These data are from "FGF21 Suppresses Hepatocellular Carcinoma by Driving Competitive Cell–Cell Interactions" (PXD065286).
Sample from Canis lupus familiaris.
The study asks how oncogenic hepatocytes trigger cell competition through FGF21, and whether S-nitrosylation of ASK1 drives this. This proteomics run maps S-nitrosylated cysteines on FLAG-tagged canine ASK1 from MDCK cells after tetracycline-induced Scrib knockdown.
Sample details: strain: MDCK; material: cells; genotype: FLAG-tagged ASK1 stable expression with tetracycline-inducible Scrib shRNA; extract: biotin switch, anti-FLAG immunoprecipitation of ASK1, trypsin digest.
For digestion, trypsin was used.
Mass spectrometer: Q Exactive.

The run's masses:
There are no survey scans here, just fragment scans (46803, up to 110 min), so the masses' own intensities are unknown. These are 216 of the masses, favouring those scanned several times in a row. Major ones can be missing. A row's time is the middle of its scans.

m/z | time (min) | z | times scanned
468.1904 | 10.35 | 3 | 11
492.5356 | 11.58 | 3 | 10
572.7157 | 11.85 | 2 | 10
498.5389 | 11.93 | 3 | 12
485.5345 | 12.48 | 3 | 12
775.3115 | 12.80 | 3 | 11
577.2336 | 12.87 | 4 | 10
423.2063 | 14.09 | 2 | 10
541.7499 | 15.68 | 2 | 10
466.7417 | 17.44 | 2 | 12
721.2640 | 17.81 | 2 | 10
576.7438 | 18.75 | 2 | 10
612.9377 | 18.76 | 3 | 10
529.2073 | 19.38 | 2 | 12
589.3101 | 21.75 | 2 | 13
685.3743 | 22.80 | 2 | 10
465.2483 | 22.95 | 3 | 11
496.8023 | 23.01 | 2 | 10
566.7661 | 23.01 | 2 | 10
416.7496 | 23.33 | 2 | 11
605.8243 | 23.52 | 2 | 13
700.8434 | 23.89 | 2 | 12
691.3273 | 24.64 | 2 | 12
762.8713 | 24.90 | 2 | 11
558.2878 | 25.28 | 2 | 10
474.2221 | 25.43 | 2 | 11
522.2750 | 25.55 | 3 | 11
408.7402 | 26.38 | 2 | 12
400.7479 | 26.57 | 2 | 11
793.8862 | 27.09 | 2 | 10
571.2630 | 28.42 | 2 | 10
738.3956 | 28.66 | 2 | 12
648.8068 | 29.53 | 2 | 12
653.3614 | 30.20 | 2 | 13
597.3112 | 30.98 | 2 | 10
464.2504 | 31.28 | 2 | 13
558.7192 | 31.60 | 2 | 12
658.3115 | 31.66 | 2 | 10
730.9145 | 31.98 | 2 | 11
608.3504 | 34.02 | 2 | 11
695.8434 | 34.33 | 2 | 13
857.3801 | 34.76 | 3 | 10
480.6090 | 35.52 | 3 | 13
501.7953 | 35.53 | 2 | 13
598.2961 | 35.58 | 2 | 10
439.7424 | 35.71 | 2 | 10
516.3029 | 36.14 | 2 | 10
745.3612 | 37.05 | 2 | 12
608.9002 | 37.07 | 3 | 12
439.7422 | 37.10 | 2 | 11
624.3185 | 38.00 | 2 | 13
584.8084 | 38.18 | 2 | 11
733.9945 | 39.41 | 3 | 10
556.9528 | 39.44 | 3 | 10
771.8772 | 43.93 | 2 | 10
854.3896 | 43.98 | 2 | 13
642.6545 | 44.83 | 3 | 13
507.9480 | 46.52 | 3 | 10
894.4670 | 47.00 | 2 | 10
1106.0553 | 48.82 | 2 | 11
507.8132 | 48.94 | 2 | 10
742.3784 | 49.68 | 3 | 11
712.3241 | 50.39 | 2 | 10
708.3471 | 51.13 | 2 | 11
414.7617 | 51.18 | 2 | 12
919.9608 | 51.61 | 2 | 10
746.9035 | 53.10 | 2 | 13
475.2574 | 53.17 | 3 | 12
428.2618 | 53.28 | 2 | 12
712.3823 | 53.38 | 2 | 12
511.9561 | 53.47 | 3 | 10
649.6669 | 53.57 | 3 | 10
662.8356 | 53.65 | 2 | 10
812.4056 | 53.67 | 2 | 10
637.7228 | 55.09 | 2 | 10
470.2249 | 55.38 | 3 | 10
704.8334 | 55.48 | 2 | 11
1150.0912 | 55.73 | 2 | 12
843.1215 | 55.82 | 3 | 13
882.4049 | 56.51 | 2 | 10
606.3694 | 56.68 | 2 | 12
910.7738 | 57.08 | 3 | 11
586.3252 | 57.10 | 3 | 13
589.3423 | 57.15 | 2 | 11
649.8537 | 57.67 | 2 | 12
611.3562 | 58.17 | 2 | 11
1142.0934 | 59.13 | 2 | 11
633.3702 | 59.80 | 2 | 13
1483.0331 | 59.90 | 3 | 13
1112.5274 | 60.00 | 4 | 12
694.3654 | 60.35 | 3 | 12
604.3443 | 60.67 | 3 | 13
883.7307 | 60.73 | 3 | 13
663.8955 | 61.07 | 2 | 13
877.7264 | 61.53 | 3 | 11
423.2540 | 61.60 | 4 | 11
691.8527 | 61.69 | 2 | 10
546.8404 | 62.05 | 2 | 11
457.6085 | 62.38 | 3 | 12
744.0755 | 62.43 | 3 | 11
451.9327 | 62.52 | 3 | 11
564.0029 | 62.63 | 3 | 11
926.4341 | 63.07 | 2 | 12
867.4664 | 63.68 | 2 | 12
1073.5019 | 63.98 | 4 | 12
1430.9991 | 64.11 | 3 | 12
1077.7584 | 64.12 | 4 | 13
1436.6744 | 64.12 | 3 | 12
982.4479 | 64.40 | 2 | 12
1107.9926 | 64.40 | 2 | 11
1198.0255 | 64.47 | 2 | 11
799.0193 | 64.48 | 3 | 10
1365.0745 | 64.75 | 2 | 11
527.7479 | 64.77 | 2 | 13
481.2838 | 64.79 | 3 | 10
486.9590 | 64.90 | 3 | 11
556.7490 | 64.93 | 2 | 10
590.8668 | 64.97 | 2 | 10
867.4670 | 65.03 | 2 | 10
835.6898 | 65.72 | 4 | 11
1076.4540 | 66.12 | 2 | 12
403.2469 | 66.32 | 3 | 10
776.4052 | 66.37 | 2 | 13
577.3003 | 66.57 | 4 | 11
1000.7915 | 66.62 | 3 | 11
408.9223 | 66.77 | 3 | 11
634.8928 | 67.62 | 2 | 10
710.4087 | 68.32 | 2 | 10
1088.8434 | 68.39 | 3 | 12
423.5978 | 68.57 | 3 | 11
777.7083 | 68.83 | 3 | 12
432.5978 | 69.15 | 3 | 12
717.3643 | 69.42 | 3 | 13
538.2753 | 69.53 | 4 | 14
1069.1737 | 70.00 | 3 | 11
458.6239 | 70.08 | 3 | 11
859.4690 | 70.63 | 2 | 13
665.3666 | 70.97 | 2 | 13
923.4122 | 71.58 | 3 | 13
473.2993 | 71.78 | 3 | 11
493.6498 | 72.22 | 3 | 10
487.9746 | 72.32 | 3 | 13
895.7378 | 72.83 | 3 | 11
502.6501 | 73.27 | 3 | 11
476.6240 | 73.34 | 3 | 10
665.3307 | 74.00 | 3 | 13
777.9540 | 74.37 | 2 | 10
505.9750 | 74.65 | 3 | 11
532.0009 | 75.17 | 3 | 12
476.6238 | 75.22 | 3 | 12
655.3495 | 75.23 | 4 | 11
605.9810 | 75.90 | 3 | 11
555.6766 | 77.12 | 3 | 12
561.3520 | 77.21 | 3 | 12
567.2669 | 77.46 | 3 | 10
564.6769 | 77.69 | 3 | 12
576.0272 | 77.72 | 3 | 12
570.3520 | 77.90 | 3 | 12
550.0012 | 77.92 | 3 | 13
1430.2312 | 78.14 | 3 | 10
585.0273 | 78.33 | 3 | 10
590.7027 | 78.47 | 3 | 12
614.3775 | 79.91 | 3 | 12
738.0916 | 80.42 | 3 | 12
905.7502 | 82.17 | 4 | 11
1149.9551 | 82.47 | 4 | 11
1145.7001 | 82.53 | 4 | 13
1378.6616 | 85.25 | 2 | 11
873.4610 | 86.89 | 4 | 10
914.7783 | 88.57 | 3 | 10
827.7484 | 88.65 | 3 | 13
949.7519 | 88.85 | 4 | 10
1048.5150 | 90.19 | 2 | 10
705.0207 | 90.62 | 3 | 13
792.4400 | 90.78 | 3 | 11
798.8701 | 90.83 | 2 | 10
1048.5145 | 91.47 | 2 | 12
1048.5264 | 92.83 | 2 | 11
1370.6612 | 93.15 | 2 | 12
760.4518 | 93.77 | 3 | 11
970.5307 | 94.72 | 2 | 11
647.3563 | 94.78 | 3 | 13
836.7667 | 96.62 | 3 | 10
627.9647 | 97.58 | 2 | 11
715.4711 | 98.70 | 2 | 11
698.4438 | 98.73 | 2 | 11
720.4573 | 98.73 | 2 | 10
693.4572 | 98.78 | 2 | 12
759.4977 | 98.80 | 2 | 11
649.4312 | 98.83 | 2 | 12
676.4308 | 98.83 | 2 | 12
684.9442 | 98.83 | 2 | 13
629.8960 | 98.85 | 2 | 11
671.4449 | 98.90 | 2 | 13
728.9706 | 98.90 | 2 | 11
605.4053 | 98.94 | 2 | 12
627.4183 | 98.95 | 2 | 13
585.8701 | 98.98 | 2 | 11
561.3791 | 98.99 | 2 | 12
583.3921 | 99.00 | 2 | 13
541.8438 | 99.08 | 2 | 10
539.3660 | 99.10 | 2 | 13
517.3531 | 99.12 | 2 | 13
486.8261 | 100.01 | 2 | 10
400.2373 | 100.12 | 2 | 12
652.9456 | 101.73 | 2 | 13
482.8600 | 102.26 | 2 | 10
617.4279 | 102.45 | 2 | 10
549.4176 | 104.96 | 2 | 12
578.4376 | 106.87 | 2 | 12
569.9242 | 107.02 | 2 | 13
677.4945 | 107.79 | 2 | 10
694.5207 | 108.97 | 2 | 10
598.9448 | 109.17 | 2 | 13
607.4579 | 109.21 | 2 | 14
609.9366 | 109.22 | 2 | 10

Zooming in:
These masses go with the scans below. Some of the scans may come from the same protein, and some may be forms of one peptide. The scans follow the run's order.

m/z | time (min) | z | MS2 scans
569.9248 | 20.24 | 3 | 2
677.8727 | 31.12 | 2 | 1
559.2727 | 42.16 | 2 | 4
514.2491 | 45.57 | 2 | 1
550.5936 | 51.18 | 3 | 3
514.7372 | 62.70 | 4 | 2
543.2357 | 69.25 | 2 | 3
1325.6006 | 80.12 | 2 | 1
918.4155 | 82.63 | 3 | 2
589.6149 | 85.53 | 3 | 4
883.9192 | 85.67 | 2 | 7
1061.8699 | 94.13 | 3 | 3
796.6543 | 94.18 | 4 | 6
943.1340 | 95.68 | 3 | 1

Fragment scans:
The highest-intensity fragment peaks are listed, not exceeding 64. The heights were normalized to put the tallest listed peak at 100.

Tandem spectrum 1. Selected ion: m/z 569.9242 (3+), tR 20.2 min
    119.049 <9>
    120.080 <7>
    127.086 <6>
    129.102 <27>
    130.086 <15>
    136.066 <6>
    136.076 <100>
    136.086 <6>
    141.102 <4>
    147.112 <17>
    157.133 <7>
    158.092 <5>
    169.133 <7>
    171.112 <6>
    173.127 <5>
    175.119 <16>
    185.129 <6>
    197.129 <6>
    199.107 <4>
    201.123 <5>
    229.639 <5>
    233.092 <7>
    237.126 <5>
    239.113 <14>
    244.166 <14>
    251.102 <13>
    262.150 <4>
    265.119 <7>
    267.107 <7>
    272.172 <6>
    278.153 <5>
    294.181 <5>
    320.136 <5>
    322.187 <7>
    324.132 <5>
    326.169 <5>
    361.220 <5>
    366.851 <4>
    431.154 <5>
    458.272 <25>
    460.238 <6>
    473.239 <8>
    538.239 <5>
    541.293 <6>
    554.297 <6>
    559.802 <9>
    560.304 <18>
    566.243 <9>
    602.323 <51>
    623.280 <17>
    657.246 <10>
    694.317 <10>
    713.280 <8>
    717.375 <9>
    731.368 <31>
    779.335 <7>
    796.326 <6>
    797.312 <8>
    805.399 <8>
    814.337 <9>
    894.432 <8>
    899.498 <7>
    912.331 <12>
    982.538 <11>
Fragment assignments:
136.08	Imm-Y
602.32	y6
731.37	y7
458.27	y4
175.12	y1
239.11	a2
814.34	b7
894.43	y8
169.13	internal PV-CO
267.11	b2
265.12	internal TY
796.33	b7-H2O
197.13	internal PV
361.22	y3
324.13	b3
229.64	y4 2+
158.09	y1-NH3
262.15	y2
ID: EHGPYETYEGSPVSR
Certainty: secure, 99%
Source protein: Ribonucleoside-diphosphate reductase (RRM1, A0A8C0RNZ0)

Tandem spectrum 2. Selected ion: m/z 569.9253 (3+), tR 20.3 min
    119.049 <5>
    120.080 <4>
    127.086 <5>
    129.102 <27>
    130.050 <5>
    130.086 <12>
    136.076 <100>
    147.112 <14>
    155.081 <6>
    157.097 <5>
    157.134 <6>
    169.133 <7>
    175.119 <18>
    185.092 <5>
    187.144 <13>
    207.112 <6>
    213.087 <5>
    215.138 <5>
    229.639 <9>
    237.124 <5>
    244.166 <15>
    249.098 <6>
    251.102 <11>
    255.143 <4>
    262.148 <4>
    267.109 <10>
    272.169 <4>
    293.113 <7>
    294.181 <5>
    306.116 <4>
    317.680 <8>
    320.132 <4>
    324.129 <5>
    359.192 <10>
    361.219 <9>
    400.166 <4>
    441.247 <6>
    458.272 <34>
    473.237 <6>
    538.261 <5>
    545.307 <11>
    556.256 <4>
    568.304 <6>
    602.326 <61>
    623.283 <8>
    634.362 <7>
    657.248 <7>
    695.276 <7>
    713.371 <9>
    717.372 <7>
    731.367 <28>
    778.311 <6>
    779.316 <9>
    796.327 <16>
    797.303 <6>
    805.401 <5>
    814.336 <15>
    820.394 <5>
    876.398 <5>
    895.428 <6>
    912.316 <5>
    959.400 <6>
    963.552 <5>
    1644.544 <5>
Same precursor as scan 1 and at about the same time. Shared peaks include scan 1's b7, y1, y2, y3, y4, y4 2+, y6 and y7.
Fragment assignments:
136.08	Imm-Y
602.33	y6
458.27	y4
731.37	y7
175.12	y1
796.33	b7-H2O
814.34	b7
545.31	y5
267.11	b2
229.64	y4 2+
361.22	y3
293.11	internal YE
695.28	b6-H2O
441.25	y4-NH3
155.08	internal GP
249.10	b2-H2O
127.09	internal GP-CO
324.13	b3
185.09	internal SP
157.10	internal SP-CO
262.15	y2
306.12	b3-H2O
ID: EHGPYETYEGSPVSR
Certainty: secure, 99%
Source protein: Ribonucleoside-diphosphate reductase (RRM1, A0A8C0RNZ0)

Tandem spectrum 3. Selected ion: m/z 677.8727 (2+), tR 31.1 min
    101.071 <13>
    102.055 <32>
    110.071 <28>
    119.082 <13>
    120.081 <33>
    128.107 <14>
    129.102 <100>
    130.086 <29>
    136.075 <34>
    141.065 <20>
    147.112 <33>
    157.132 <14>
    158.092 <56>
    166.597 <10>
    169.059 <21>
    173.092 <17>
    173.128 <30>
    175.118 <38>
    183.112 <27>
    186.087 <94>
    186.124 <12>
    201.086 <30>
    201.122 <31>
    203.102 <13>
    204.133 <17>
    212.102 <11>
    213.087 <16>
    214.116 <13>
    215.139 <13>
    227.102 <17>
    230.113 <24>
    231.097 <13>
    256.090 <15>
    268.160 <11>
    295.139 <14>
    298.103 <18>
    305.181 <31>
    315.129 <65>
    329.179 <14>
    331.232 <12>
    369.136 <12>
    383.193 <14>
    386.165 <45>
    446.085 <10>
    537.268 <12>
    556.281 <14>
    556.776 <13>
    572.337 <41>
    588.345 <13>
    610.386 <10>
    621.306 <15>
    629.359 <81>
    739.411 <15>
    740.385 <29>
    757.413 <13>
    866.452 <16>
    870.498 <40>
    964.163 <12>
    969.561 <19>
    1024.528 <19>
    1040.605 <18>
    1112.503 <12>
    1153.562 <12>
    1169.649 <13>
Fragment assignments:
129.10	y1-H2O
186.09	b2
629.36	y7
315.13	b3
158.09	a2
386.17	b4
572.34	y6
870.50	y9
147.11	y1
102.06	Imm-E
305.18	y3
201.09	internal AE
740.39	y8-NH3
130.09	y1-NH3
169.06	b2-NH3
969.56	y10
1040.61	y11
298.10	b3-NH3
204.13	y2
173.09	internal AE-CO
739.41	y8-H2O
329.18	internal GLTG
1169.65	y12
757.41	y8
101.07	Imm-Q
215.14	internal LT
186.12	y2-H2O
369.14	b4-NH3
212.10	internal GPG
ID: NAEAVLQGPGLTGK
Certainty: secure, 99%
Source protein: Protein flightless-1 homolog (FLII, A0A8C0LY67)

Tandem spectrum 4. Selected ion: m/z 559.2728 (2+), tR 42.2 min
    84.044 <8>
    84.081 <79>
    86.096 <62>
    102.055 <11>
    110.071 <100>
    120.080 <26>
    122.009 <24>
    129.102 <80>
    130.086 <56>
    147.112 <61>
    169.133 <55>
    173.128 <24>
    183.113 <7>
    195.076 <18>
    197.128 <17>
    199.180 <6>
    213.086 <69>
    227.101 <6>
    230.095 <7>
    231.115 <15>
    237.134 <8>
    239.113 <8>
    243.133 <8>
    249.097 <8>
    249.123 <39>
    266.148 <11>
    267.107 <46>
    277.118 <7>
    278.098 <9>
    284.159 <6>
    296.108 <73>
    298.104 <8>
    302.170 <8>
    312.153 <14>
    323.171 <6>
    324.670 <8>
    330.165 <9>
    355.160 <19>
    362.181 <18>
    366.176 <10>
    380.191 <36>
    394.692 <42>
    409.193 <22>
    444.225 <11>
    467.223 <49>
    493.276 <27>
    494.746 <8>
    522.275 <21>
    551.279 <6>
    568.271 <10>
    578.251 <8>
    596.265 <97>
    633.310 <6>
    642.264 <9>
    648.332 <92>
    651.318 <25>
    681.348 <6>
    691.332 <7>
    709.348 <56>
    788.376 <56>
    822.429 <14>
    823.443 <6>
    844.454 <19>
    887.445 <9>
Fragment assignments:
110.07	Imm-H
596.27	b5
129.10	y1-H2O
84.08	Imm-K-NH3
296.11	y2
213.09	b2-H2O
86.10	Imm-L/I
147.11	y1
709.35	b6
788.38	y6
130.09	y1-NH3
467.22	b4
267.11	internal HE
394.69	y6 2+
380.19	internal HEI
493.28	internal HEIL
651.32	y5
409.19	y3
522.28	y4
362.18	internal HEI-H2O
312.15	b3-H2O
822.43	b7
102.06	a1
444.23	y7 2+
366.18	internal VHE
568.27	a5
278.10	y2-H2O
887.45	y7
330.17	b3
243.13	internal EI
239.11	internal HE-CO
237.13	internal VH
578.25	b5-H2O
84.04	Imm-E-H2O
249.10	internal HE-H2O
302.17	a3
494.75	y8 2+
691.33	b6-H2O
633.31	y5-H2O
ID: [+42.0106]-STVHEILC[+45.9877]K
Certainty: probable, 90%
Source protein: Annexin A2 (ANXA2, Q6TEQ7)

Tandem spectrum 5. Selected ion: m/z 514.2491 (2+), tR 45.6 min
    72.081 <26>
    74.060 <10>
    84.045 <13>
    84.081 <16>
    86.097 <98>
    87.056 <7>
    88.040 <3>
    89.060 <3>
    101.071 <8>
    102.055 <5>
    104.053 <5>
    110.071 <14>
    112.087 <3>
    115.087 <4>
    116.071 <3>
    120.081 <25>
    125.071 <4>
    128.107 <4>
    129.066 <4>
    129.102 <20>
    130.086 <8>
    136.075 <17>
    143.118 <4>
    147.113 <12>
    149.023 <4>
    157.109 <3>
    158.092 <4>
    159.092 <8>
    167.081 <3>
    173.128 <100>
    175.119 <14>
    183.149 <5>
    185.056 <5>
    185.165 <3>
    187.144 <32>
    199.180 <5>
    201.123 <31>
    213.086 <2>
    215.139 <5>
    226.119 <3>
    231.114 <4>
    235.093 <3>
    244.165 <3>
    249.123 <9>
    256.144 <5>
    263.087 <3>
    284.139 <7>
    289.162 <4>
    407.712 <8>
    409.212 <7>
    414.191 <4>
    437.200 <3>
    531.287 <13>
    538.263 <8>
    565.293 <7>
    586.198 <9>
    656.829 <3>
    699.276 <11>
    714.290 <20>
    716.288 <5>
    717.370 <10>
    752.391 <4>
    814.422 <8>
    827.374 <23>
Fragment assignments:
173.13	a2
86.10	Imm-L/I
201.12	b2
827.37	y6
129.10	y1-H2O
714.29	y5
84.08	Imm-K-NH3
147.11	y1
130.09	y1-NH3
565.29	y4
414.19	y6 2+
112.09	Imm-R-NH3
235.09	internal LC[+45.9877]-CO
263.09	internal LC[+45.9877]
ID: SILC[+45.9877]C[+45.9877]LRK
Certainty: probable, 90%
Source protein: Prostaglandin E synthase 3 (A0A8C0RIE5)

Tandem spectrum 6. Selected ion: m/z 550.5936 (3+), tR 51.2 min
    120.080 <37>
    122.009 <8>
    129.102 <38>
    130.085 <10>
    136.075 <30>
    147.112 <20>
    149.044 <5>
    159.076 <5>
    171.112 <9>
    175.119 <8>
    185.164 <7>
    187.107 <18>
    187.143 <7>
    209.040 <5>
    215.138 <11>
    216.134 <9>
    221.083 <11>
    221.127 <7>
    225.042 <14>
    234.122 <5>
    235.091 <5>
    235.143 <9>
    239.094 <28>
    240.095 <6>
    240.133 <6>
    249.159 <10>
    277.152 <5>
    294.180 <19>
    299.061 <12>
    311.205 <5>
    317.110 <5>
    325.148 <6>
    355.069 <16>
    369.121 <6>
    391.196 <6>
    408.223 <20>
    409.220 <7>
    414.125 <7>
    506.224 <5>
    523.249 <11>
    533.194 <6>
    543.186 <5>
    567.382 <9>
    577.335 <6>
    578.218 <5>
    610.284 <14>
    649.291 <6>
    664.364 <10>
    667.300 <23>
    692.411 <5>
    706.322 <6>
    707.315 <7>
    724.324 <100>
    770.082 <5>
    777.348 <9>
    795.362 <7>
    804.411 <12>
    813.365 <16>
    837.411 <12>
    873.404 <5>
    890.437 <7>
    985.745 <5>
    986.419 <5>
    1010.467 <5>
Fragment assignments:
724.32	y7
129.10	y1-H2O
120.08	Imm-F
667.30	y6
147.11	y1
408.22	y3
294.18	y2
813.37	b7
610.28	y5
837.41	y8
523.25	y4
215.14	internal LT
130.09	y1-NH3
664.36	b6
216.13	b2
171.11	internal LG
795.36	b7-H2O
187.14	internal LT-CO
391.20	y3-NH3
325.15	y6-H2O 2+
649.29	y6-H2O
706.32	y7-H2O
577.34	b5
277.15	y2-NH3
311.21	b3-H2O
506.22	y4-NH3
317.11	internal SDN
986.42	y9
ID: SKLTFSC[+45.9877]LGGSDNFK
Certainty: probable, 90%
Source protein: Prostaglandin E synthase 3 (A0A8C0RIE5)

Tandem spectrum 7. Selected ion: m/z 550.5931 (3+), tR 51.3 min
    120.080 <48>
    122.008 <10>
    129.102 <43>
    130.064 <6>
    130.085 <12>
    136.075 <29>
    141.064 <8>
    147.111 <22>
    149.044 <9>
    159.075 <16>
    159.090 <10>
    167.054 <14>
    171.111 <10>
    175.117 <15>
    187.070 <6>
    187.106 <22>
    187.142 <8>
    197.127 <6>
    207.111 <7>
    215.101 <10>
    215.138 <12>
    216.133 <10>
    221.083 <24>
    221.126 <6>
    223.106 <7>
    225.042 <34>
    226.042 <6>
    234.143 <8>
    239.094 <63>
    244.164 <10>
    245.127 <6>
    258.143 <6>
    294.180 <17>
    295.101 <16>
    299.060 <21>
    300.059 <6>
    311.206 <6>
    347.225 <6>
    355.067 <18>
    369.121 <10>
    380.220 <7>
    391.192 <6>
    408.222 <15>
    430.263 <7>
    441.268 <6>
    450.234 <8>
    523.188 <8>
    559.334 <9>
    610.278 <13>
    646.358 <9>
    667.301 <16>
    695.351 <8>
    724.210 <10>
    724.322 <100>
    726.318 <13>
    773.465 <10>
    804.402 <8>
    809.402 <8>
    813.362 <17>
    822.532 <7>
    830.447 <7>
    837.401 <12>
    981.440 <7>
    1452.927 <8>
Same precursor as scan 6 and at about the same time. Shared peaks include that scan's b7, y1, y2, y3, y5, y6, y7 and y8.
Fragment assignments:
724.32	y7
120.08	Imm-F
129.10	y1-H2O
147.11	y1
813.36	b7
294.18	y2
667.30	y6
408.22	y3
610.28	y5
130.09	y1-NH3
837.40	y8
216.13	b2
646.36	b6-H2O
430.26	b4
311.21	b3-H2O
391.19	y3-NH3
ID: SKLTFSC[+45.9877]LGGSDNFK
Certainty: probable, 90%
Source protein: Prostaglandin E synthase 3 (A0A8C0RIE5)

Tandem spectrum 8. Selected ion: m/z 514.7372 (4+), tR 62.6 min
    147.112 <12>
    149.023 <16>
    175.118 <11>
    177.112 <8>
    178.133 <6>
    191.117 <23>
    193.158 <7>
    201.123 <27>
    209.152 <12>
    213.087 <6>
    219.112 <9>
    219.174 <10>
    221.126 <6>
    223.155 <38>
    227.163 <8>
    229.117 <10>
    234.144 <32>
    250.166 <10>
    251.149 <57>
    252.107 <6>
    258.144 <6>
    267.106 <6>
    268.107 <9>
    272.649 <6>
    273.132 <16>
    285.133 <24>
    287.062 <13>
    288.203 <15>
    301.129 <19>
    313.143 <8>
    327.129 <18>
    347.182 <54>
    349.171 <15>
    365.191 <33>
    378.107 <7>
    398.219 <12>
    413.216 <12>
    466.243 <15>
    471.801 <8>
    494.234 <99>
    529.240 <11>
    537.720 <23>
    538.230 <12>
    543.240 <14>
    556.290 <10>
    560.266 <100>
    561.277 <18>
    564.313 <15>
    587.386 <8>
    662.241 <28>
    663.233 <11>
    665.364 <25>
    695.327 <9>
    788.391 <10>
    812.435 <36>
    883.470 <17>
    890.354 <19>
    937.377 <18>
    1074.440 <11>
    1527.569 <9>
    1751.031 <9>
Fragment assignments:
560.27	y5
494.23	b4
251.15	b2
347.18	b3-H2O
223.16	a2
365.19	b3
234.14	y2
201.12	internal ID-CO
285.13	internal FH
537.72	y9 2+
937.38	y8
327.13	internal DPN
466.24	a4
349.17	y3
543.24	y5-NH3
287.06	internal HC[+45.9877]
147.11	y1
398.22	internal LFH
1074.44	y9
229.12	internal ID
213.09	internal DP
ID: HLNEIDLFHC[+45.9877]IDPNDSK
Certainty: probable, 90%
Source protein: Prostaglandin E synthase 3 (A0A8C0RIE5)

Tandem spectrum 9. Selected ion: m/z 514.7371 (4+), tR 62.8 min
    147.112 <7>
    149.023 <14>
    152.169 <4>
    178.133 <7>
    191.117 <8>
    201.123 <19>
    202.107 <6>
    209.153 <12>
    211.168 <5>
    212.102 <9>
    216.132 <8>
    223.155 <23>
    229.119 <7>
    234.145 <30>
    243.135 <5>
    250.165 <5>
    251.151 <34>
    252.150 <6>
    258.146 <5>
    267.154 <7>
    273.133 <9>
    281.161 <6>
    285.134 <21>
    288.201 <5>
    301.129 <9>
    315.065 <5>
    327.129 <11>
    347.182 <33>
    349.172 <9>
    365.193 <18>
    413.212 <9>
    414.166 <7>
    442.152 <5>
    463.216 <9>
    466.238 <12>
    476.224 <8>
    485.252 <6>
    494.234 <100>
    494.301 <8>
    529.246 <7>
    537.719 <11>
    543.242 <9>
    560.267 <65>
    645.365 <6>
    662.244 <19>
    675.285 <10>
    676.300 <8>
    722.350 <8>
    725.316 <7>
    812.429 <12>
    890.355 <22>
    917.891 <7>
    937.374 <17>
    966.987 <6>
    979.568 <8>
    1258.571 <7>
Same precursor as scan 8 and at about the same time. Shared peaks include that scan's b3, b4, y1, y2, y3, y5, y8 and y9 2+.
Fragment assignments:
494.23	b4
560.27	y5
251.15	b2
347.18	b3-H2O
234.15	y2
223.16	a2
285.13	internal FH
201.12	internal ID-CO
365.19	b3
937.37	y8
466.24	a4
327.13	internal DPN
537.72	y9 2+
675.29	y6
212.10	internal PN
463.22	y4
349.17	y3
543.24	y5-NH3
216.13	y2-H2O
476.22	b4-H2O
722.35	b6
147.11	y1
229.12	internal ID
725.32	y12 2+
243.14	internal EI
ID: HLNEIDLFHC[+45.9877]IDPNDSK
Certainty: probable, 90%
Source protein: Prostaglandin E synthase 3 (A0A8C0RIE5)

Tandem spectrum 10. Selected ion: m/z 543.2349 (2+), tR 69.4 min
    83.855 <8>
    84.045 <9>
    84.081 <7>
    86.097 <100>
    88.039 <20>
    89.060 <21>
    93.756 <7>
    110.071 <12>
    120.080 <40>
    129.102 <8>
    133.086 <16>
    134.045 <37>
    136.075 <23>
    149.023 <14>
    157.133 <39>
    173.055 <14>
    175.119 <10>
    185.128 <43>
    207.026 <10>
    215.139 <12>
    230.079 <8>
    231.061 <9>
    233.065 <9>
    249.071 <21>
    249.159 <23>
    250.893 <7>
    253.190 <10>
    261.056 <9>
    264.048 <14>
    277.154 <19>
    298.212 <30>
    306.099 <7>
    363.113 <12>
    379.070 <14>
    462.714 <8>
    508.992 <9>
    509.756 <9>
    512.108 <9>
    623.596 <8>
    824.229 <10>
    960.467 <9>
Fragment assignments:
86.10	Imm-L/I
185.13	b2
157.13	a2
134.05	y1
298.21	b3
249.16	internal LY-CO
136.08	Imm-Y
249.07	y2
88.04	Imm-D
277.15	internal LY
264.05	internal C[+45.9877]GG
173.06	internal GD
363.11	y4
207.03	internal C[+45.9877]G
231.06	y2-H2O
512.11	y5
230.08	internal GGD
ID: ALLYLC[+45.9877]GGDD
Certainty: probable, 90%
Source protein: Annexin A2 (ANXA2, Q6TEQ7)

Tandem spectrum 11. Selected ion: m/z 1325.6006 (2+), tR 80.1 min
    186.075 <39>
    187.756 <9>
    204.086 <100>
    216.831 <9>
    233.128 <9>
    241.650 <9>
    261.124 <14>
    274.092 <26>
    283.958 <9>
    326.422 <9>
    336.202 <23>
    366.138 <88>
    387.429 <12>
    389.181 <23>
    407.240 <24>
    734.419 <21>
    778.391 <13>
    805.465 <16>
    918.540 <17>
Fragment assignments: nothing assigned
ID: unknown

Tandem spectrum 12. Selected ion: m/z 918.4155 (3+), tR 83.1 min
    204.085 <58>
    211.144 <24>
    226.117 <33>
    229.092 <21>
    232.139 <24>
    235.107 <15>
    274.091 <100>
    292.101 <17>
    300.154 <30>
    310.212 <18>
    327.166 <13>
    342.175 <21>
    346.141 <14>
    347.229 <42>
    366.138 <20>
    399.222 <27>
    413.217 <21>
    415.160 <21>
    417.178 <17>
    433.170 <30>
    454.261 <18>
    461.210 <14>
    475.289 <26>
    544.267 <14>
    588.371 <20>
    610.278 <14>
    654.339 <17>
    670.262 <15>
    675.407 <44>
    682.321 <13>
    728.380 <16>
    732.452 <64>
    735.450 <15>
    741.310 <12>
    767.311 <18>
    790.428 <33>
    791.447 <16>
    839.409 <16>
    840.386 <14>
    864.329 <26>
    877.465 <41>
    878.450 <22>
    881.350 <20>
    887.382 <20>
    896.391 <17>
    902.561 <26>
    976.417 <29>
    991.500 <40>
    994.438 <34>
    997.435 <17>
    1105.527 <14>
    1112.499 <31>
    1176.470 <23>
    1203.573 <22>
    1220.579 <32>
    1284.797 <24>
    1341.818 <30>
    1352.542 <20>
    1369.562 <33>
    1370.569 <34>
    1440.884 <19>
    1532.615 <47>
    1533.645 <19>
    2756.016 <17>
Fragment assignments: nothing assigned
ID: no reliable match

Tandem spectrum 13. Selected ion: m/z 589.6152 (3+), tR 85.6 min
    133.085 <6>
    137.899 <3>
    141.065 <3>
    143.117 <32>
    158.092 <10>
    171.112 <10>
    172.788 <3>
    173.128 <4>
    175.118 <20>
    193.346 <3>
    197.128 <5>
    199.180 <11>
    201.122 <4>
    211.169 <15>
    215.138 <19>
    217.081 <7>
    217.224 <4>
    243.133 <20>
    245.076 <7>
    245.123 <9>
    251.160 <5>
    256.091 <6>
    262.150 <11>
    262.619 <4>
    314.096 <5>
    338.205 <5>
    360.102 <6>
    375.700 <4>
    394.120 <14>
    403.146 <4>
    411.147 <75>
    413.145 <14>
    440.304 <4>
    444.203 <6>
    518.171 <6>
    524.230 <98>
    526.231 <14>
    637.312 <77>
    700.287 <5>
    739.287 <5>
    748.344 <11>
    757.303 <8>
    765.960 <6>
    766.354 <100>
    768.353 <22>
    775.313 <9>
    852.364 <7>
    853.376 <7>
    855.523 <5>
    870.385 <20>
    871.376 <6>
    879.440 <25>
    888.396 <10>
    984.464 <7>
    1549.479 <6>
Fragment assignments:
766.35	y6
524.23	y4
637.31	y5
411.15	y3
143.12	a2
879.44	y7
175.12	y1
870.39	b9-H2O
243.13	internal IE
215.14	internal IE-CO
394.12	y3-NH3
262.15	y2
748.34	y6-H2O
171.11	b2
158.09	y1-NH3
888.40	b9
245.12	y2-NH3
775.31	b8
757.30	b8-H2O
245.08	internal DE
217.08	internal TD
360.10	internal DED
444.20	b5
403.15	internal GTDE
262.62	y4 2+
201.12	internal SL
173.13	internal SL-CO
ID: GLGTDEDSLIEIIC[+45.9877]SR
Certainty: probable, 90%
Source protein: Annexin A2 (ANXA2, Q6TEQ7)

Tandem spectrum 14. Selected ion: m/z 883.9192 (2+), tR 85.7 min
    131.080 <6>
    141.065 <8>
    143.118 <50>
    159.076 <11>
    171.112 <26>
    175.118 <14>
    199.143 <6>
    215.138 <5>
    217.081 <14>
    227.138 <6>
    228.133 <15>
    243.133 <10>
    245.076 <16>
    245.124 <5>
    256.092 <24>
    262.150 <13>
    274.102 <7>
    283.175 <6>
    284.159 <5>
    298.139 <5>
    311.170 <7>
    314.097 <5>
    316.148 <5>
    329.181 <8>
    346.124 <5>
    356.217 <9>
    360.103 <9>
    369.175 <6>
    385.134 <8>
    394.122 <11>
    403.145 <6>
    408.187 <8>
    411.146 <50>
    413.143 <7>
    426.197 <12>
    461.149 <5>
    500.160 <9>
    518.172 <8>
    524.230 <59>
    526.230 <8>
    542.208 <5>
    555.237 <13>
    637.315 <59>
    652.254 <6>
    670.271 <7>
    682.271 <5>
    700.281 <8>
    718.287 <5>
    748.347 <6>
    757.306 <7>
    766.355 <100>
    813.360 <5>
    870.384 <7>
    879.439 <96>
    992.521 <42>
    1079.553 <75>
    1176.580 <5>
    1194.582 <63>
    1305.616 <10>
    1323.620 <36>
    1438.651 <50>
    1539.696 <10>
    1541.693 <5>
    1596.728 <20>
Same neutral mass as scan 13, at another charge and at about the same time. Shared peaks include that scan's b2, y1, y2, y3, y4, y5, y6 and y7.
Fragment assignments:
766.36	y6
879.44	y7
1079.55	y9
1194.58	y10
637.32	y5
524.23	y4
411.15	y3
1438.65	y12
143.12	a2
992.52	y8
1323.62	y11
171.11	b2
256.09	internal GTD-H2O
1596.73	y14
245.08	internal DE
228.13	b3
217.08	internal TD
175.12	y1
262.15	y2
555.24	b6-H2O
426.20	b5-H2O
394.12	y3-NH3
159.08	internal GT
243.13	internal IE
1539.70	y13
1305.62	y11-H2O
356.22	internal LIE
360.10	internal DED
141.07	internal GT-H2O
329.18	b4
311.17	b4-H2O
274.10	internal GTD
870.38	b9-H2O
670.27	b7-H2O
748.35	y6-H2O
403.15	internal GTDE
131.08	internal GT-CO
245.12	y2-NH3
1176.58	y10-H2O
298.14	internal DSL-H2O
346.12	internal TDE
461.15	internal TDED
215.14	internal IE-CO
316.15	internal DSL
ID: GLGTDEDSLIEIIC[+45.9877]SR
Certainty: probable, 90%
Source protein: Annexin A2 (ANXA2, Q6TEQ7)

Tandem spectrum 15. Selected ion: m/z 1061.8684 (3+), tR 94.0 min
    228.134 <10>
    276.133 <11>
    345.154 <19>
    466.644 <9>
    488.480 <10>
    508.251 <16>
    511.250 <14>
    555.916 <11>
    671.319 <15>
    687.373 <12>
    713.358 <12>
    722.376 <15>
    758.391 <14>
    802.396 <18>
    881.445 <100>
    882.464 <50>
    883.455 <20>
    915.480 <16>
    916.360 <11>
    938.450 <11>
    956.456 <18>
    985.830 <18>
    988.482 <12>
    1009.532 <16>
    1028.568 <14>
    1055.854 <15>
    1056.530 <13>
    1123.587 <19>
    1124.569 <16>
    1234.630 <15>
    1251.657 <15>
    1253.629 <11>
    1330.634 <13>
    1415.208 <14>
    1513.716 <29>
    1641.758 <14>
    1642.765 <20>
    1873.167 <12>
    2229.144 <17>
Fragment assignments:
881.45	y7
1513.72	y12
1642.77	y13 isotope
1123.59	y9
985.83	y25 3+
956.46	b9
508.25	y4
1009.53	y8
1251.66	y10
1055.85	p-H2O 3+
671.32	y5
722.38	b13 2+
1234.63	y10-NH3
511.25	b5-H2O
1641.76	y13
938.45	b9-H2O
228.13	internal LN
ID: EVKGDLENAFLNLVQC[+45.9877]IQNKPLYFADR
Certainty: probable, 90%
Source protein: Annexin A2 (ANXA2, Q6TEQ7)

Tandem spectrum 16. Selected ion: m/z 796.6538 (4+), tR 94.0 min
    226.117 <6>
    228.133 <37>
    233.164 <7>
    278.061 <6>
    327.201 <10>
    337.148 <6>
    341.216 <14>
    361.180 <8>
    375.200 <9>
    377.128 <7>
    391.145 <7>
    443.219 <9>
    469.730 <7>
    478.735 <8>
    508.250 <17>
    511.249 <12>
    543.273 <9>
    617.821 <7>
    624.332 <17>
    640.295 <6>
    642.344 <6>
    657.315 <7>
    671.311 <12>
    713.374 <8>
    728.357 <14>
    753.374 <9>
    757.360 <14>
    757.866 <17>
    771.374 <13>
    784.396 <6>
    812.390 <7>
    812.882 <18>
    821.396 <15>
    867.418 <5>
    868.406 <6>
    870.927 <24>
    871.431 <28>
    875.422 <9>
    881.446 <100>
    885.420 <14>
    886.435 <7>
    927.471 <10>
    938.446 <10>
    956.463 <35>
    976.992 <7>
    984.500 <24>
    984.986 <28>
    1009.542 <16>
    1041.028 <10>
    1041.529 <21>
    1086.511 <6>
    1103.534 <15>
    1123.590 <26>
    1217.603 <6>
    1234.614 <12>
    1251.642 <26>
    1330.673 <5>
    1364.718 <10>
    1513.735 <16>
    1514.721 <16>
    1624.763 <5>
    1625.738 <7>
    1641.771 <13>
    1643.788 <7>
Same neutral mass as scan 15, at another charge and at about the same time. The peaks in common include that scan's y4, y5, y7, y8, y9, y10, y12 and y13.
Fragment assignments:
881.45	y7
228.13	internal LN
956.46	b9
871.43	y14 2+ isotope
1123.59	y9
1251.64	y10
870.93	y14 2+
984.50	y16 2+
1041.53	y17 2+ isotope
812.88	y13-NH3 2+
508.25	y4
757.87	y12 2+ isotope
624.33	b6-H2O
1513.74	y12
1009.54	y8
821.40	y13 2+
1103.53	b10
341.22	internal LNL
885.42	b8
757.36	y12 2+
771.37	b7
1641.77	y13
511.25	b5-H2O
671.31	y5
1234.61	y10-NH3
1364.72	y11
327.20	internal NLV
1041.03	y17 2+
927.47	y15 2+
938.45	b9-H2O
375.20	y9 3+
753.37	b7-H2O
543.27	b10-H2O 2+
443.22	b8 2+
361.18	y3
478.74	b9 2+
713.37	b13-H2O 2+
391.15	internal QC[+45.9877]I
657.32	b12-NH3 2+
469.73	b9-H2O 2+
377.13	internal VQC[+45.9877]
812.39	y13-H2O 2+
617.82	y10-NH3 2+
784.40	y6
1086.51	b10-NH3
868.41	b8-NH3
278.06	internal QC[+45.9877]
642.34	b6
1330.67	b12
1624.76	y13-NH3
867.42	b8-H2O
ID: EVKGDLENAFLNLVQC[+45.9877]IQNKPLYFADR
Certainty: probable, 90%
Source protein: Annexin A2 (ANXA2, Q6TEQ7)

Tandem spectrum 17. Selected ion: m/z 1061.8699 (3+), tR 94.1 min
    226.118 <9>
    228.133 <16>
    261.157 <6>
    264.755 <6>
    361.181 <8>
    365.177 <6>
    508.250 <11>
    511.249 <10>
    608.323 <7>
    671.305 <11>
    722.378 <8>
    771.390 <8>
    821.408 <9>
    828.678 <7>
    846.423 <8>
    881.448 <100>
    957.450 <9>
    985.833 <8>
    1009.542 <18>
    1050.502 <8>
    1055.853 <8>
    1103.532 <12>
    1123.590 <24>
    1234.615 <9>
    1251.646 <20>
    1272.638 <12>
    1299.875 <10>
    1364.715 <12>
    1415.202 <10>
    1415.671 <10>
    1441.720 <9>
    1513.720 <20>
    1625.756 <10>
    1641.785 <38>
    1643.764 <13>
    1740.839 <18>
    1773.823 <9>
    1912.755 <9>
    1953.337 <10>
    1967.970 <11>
Same neutral mass as scan 16, at another charge and at about the same time. Shared peaks include scan 16's y7, y8, y9, y10, y11, y12, y13 and y13 2+.
Fragment assignments:
881.45	y7
1641.79	y13
1123.59	y9
1251.65	y10
1513.72	y12
1009.54	y8
1740.84	y14
228.13	internal LN
1103.53	b10
1364.72	y11
1967.97	y16
508.25	y4
671.31	y5
511.25	b5-H2O
821.41	y13 2+
1234.62	y10-NH3
1055.85	p-H2O 3+
985.83	y25 3+
722.38	b13 2+
361.18	y3
771.39	b7
261.16	internal FL
ID: EVKGDLENAFLNLVQC[+45.9877]IQNKPLYFADR
Certainty: probable, 90%
Source protein: Annexin A2 (ANXA2, Q6TEQ7)

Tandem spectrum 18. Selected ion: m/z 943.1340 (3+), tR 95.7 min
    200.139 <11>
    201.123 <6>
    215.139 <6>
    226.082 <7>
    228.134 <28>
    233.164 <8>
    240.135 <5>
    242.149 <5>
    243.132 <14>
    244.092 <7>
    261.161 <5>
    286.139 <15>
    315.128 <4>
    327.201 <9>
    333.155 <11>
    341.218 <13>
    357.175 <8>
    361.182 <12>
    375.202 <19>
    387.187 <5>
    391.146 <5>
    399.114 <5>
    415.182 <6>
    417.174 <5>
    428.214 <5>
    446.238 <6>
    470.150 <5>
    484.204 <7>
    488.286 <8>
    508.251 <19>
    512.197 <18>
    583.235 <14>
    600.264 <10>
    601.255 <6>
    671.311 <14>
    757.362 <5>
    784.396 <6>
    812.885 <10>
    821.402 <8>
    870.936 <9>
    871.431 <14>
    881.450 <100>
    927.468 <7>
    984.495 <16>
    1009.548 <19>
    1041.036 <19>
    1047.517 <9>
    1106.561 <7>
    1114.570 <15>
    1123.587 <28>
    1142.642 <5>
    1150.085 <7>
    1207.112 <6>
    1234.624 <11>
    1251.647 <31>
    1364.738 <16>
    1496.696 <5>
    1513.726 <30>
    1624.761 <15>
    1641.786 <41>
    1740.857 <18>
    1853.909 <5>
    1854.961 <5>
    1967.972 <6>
Compared with scan 15, this peptide measures about 356.20 Da lighter. Shared peaks include that scan's y4, y5, y7, y8, y9, y10, y12 and y13. Moved by the same mass: scan 15's b9 to 600.26 (b6 here).
Fragment assignments:
881.45	y7
1641.79	y13
1251.65	y10
1513.73	y12
228.13	internal LN
1123.59	y9
1041.04	y17 2+
375.20	internal FLN
508.25	y4
1009.55	y8
1740.86	y14
512.20	b5-NH3
1364.74	y11
984.50	y16 2+
1114.57	y18 2+
286.14	b3
1624.76	y13-NH3
583.24	b6-NH3
243.13	internal LE
671.31	y5
871.43	y14 2+ isotope
341.22	internal LNL
361.18	y3
333.16	internal NAF
200.14	internal LN-CO
1234.62	y10-NH3
600.26	b6
812.89	y13-NH3 2+
870.94	y14 2+
327.20	internal NLV
357.18	internal LEN
821.40	y13 2+
233.16	internal FL-CO
488.29	internal FLNL
226.08	internal EN-H2O
927.47	y15 2+
1150.09	y19 2+
1106.56	y9-NH3
244.09	internal EN
1207.11	y20 2+
415.18	b4
784.40	y6
446.24	internal NAFL
215.14	internal LE-CO
1967.97	y16
261.16	internal FL
757.36	y12 2+
391.15	internal QC[+45.9877]I
242.15	internal IQ
387.19	a4
428.21	internal LENA
1496.70	y12-NH3
315.13	internal ENA
ID: GDLENAFLNLVQC[+45.9877]IQNKPLYFADR
Certainty: probable, 90%
Source protein: Annexin A2 (ANXA2, Q6TEQ7)

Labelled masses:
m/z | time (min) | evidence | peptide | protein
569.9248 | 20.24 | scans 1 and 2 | EHGPYETYEGSPVSR | RRM1
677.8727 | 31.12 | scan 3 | NAEAVLQGPGLTGK | FLII
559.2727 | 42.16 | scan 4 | [+42.0106]-STVHEILC[+45.9877]K | ANXA2
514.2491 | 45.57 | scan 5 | SILC[+45.9877]C[+45.9877]LRK | Prostaglandin E synthase 3 (A0A8C0RIE5)
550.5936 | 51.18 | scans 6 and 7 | SKLTFSC[+45.9877]LGGSDNFK | Prostaglandin E synthase 3 (A0A8C0RIE5)
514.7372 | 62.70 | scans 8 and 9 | HLNEIDLFHC[+45.9877]IDPNDSK | Prostaglandin E synthase 3 (A0A8C0RIE5)
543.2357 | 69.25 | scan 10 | ALLYLC[+45.9877]GGDD | ANXA2
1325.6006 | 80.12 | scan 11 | unknown | -
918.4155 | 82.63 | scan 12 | unknown | -
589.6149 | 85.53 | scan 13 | GLGTDEDSLIEIIC[+45.9877]SR | ANXA2
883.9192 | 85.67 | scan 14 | GLGTDEDSLIEIIC[+45.9877]SR | ANXA2
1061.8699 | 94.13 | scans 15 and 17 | EVKGDLENAFLNLVQC[+45.9877]IQNKPLYFADR | ANXA2
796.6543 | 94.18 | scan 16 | EVKGDLENAFLNLVQC[+45.9877]IQNKPLYFADR | ANXA2
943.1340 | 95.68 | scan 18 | GDLENAFLNLVQC[+45.9877]IQNKPLYFADR | ANXA2

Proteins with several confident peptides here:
- Scans 4, 10, 13, 14, 15, 16, 17 and 18: 5 peptides of Annexin A2 (ANXA2, Q6TEQ7). These scans cover residues 2-10, 120-135, 247-273 and 330-339 of its 339 residues.
- Scans 5, 6, 7, 8 and 9: 3 peptides of Prostaglandin E synthase 3 (A0A8C0RIE5). These scans cover residues 34-65 and 72-79 of its 160 residues.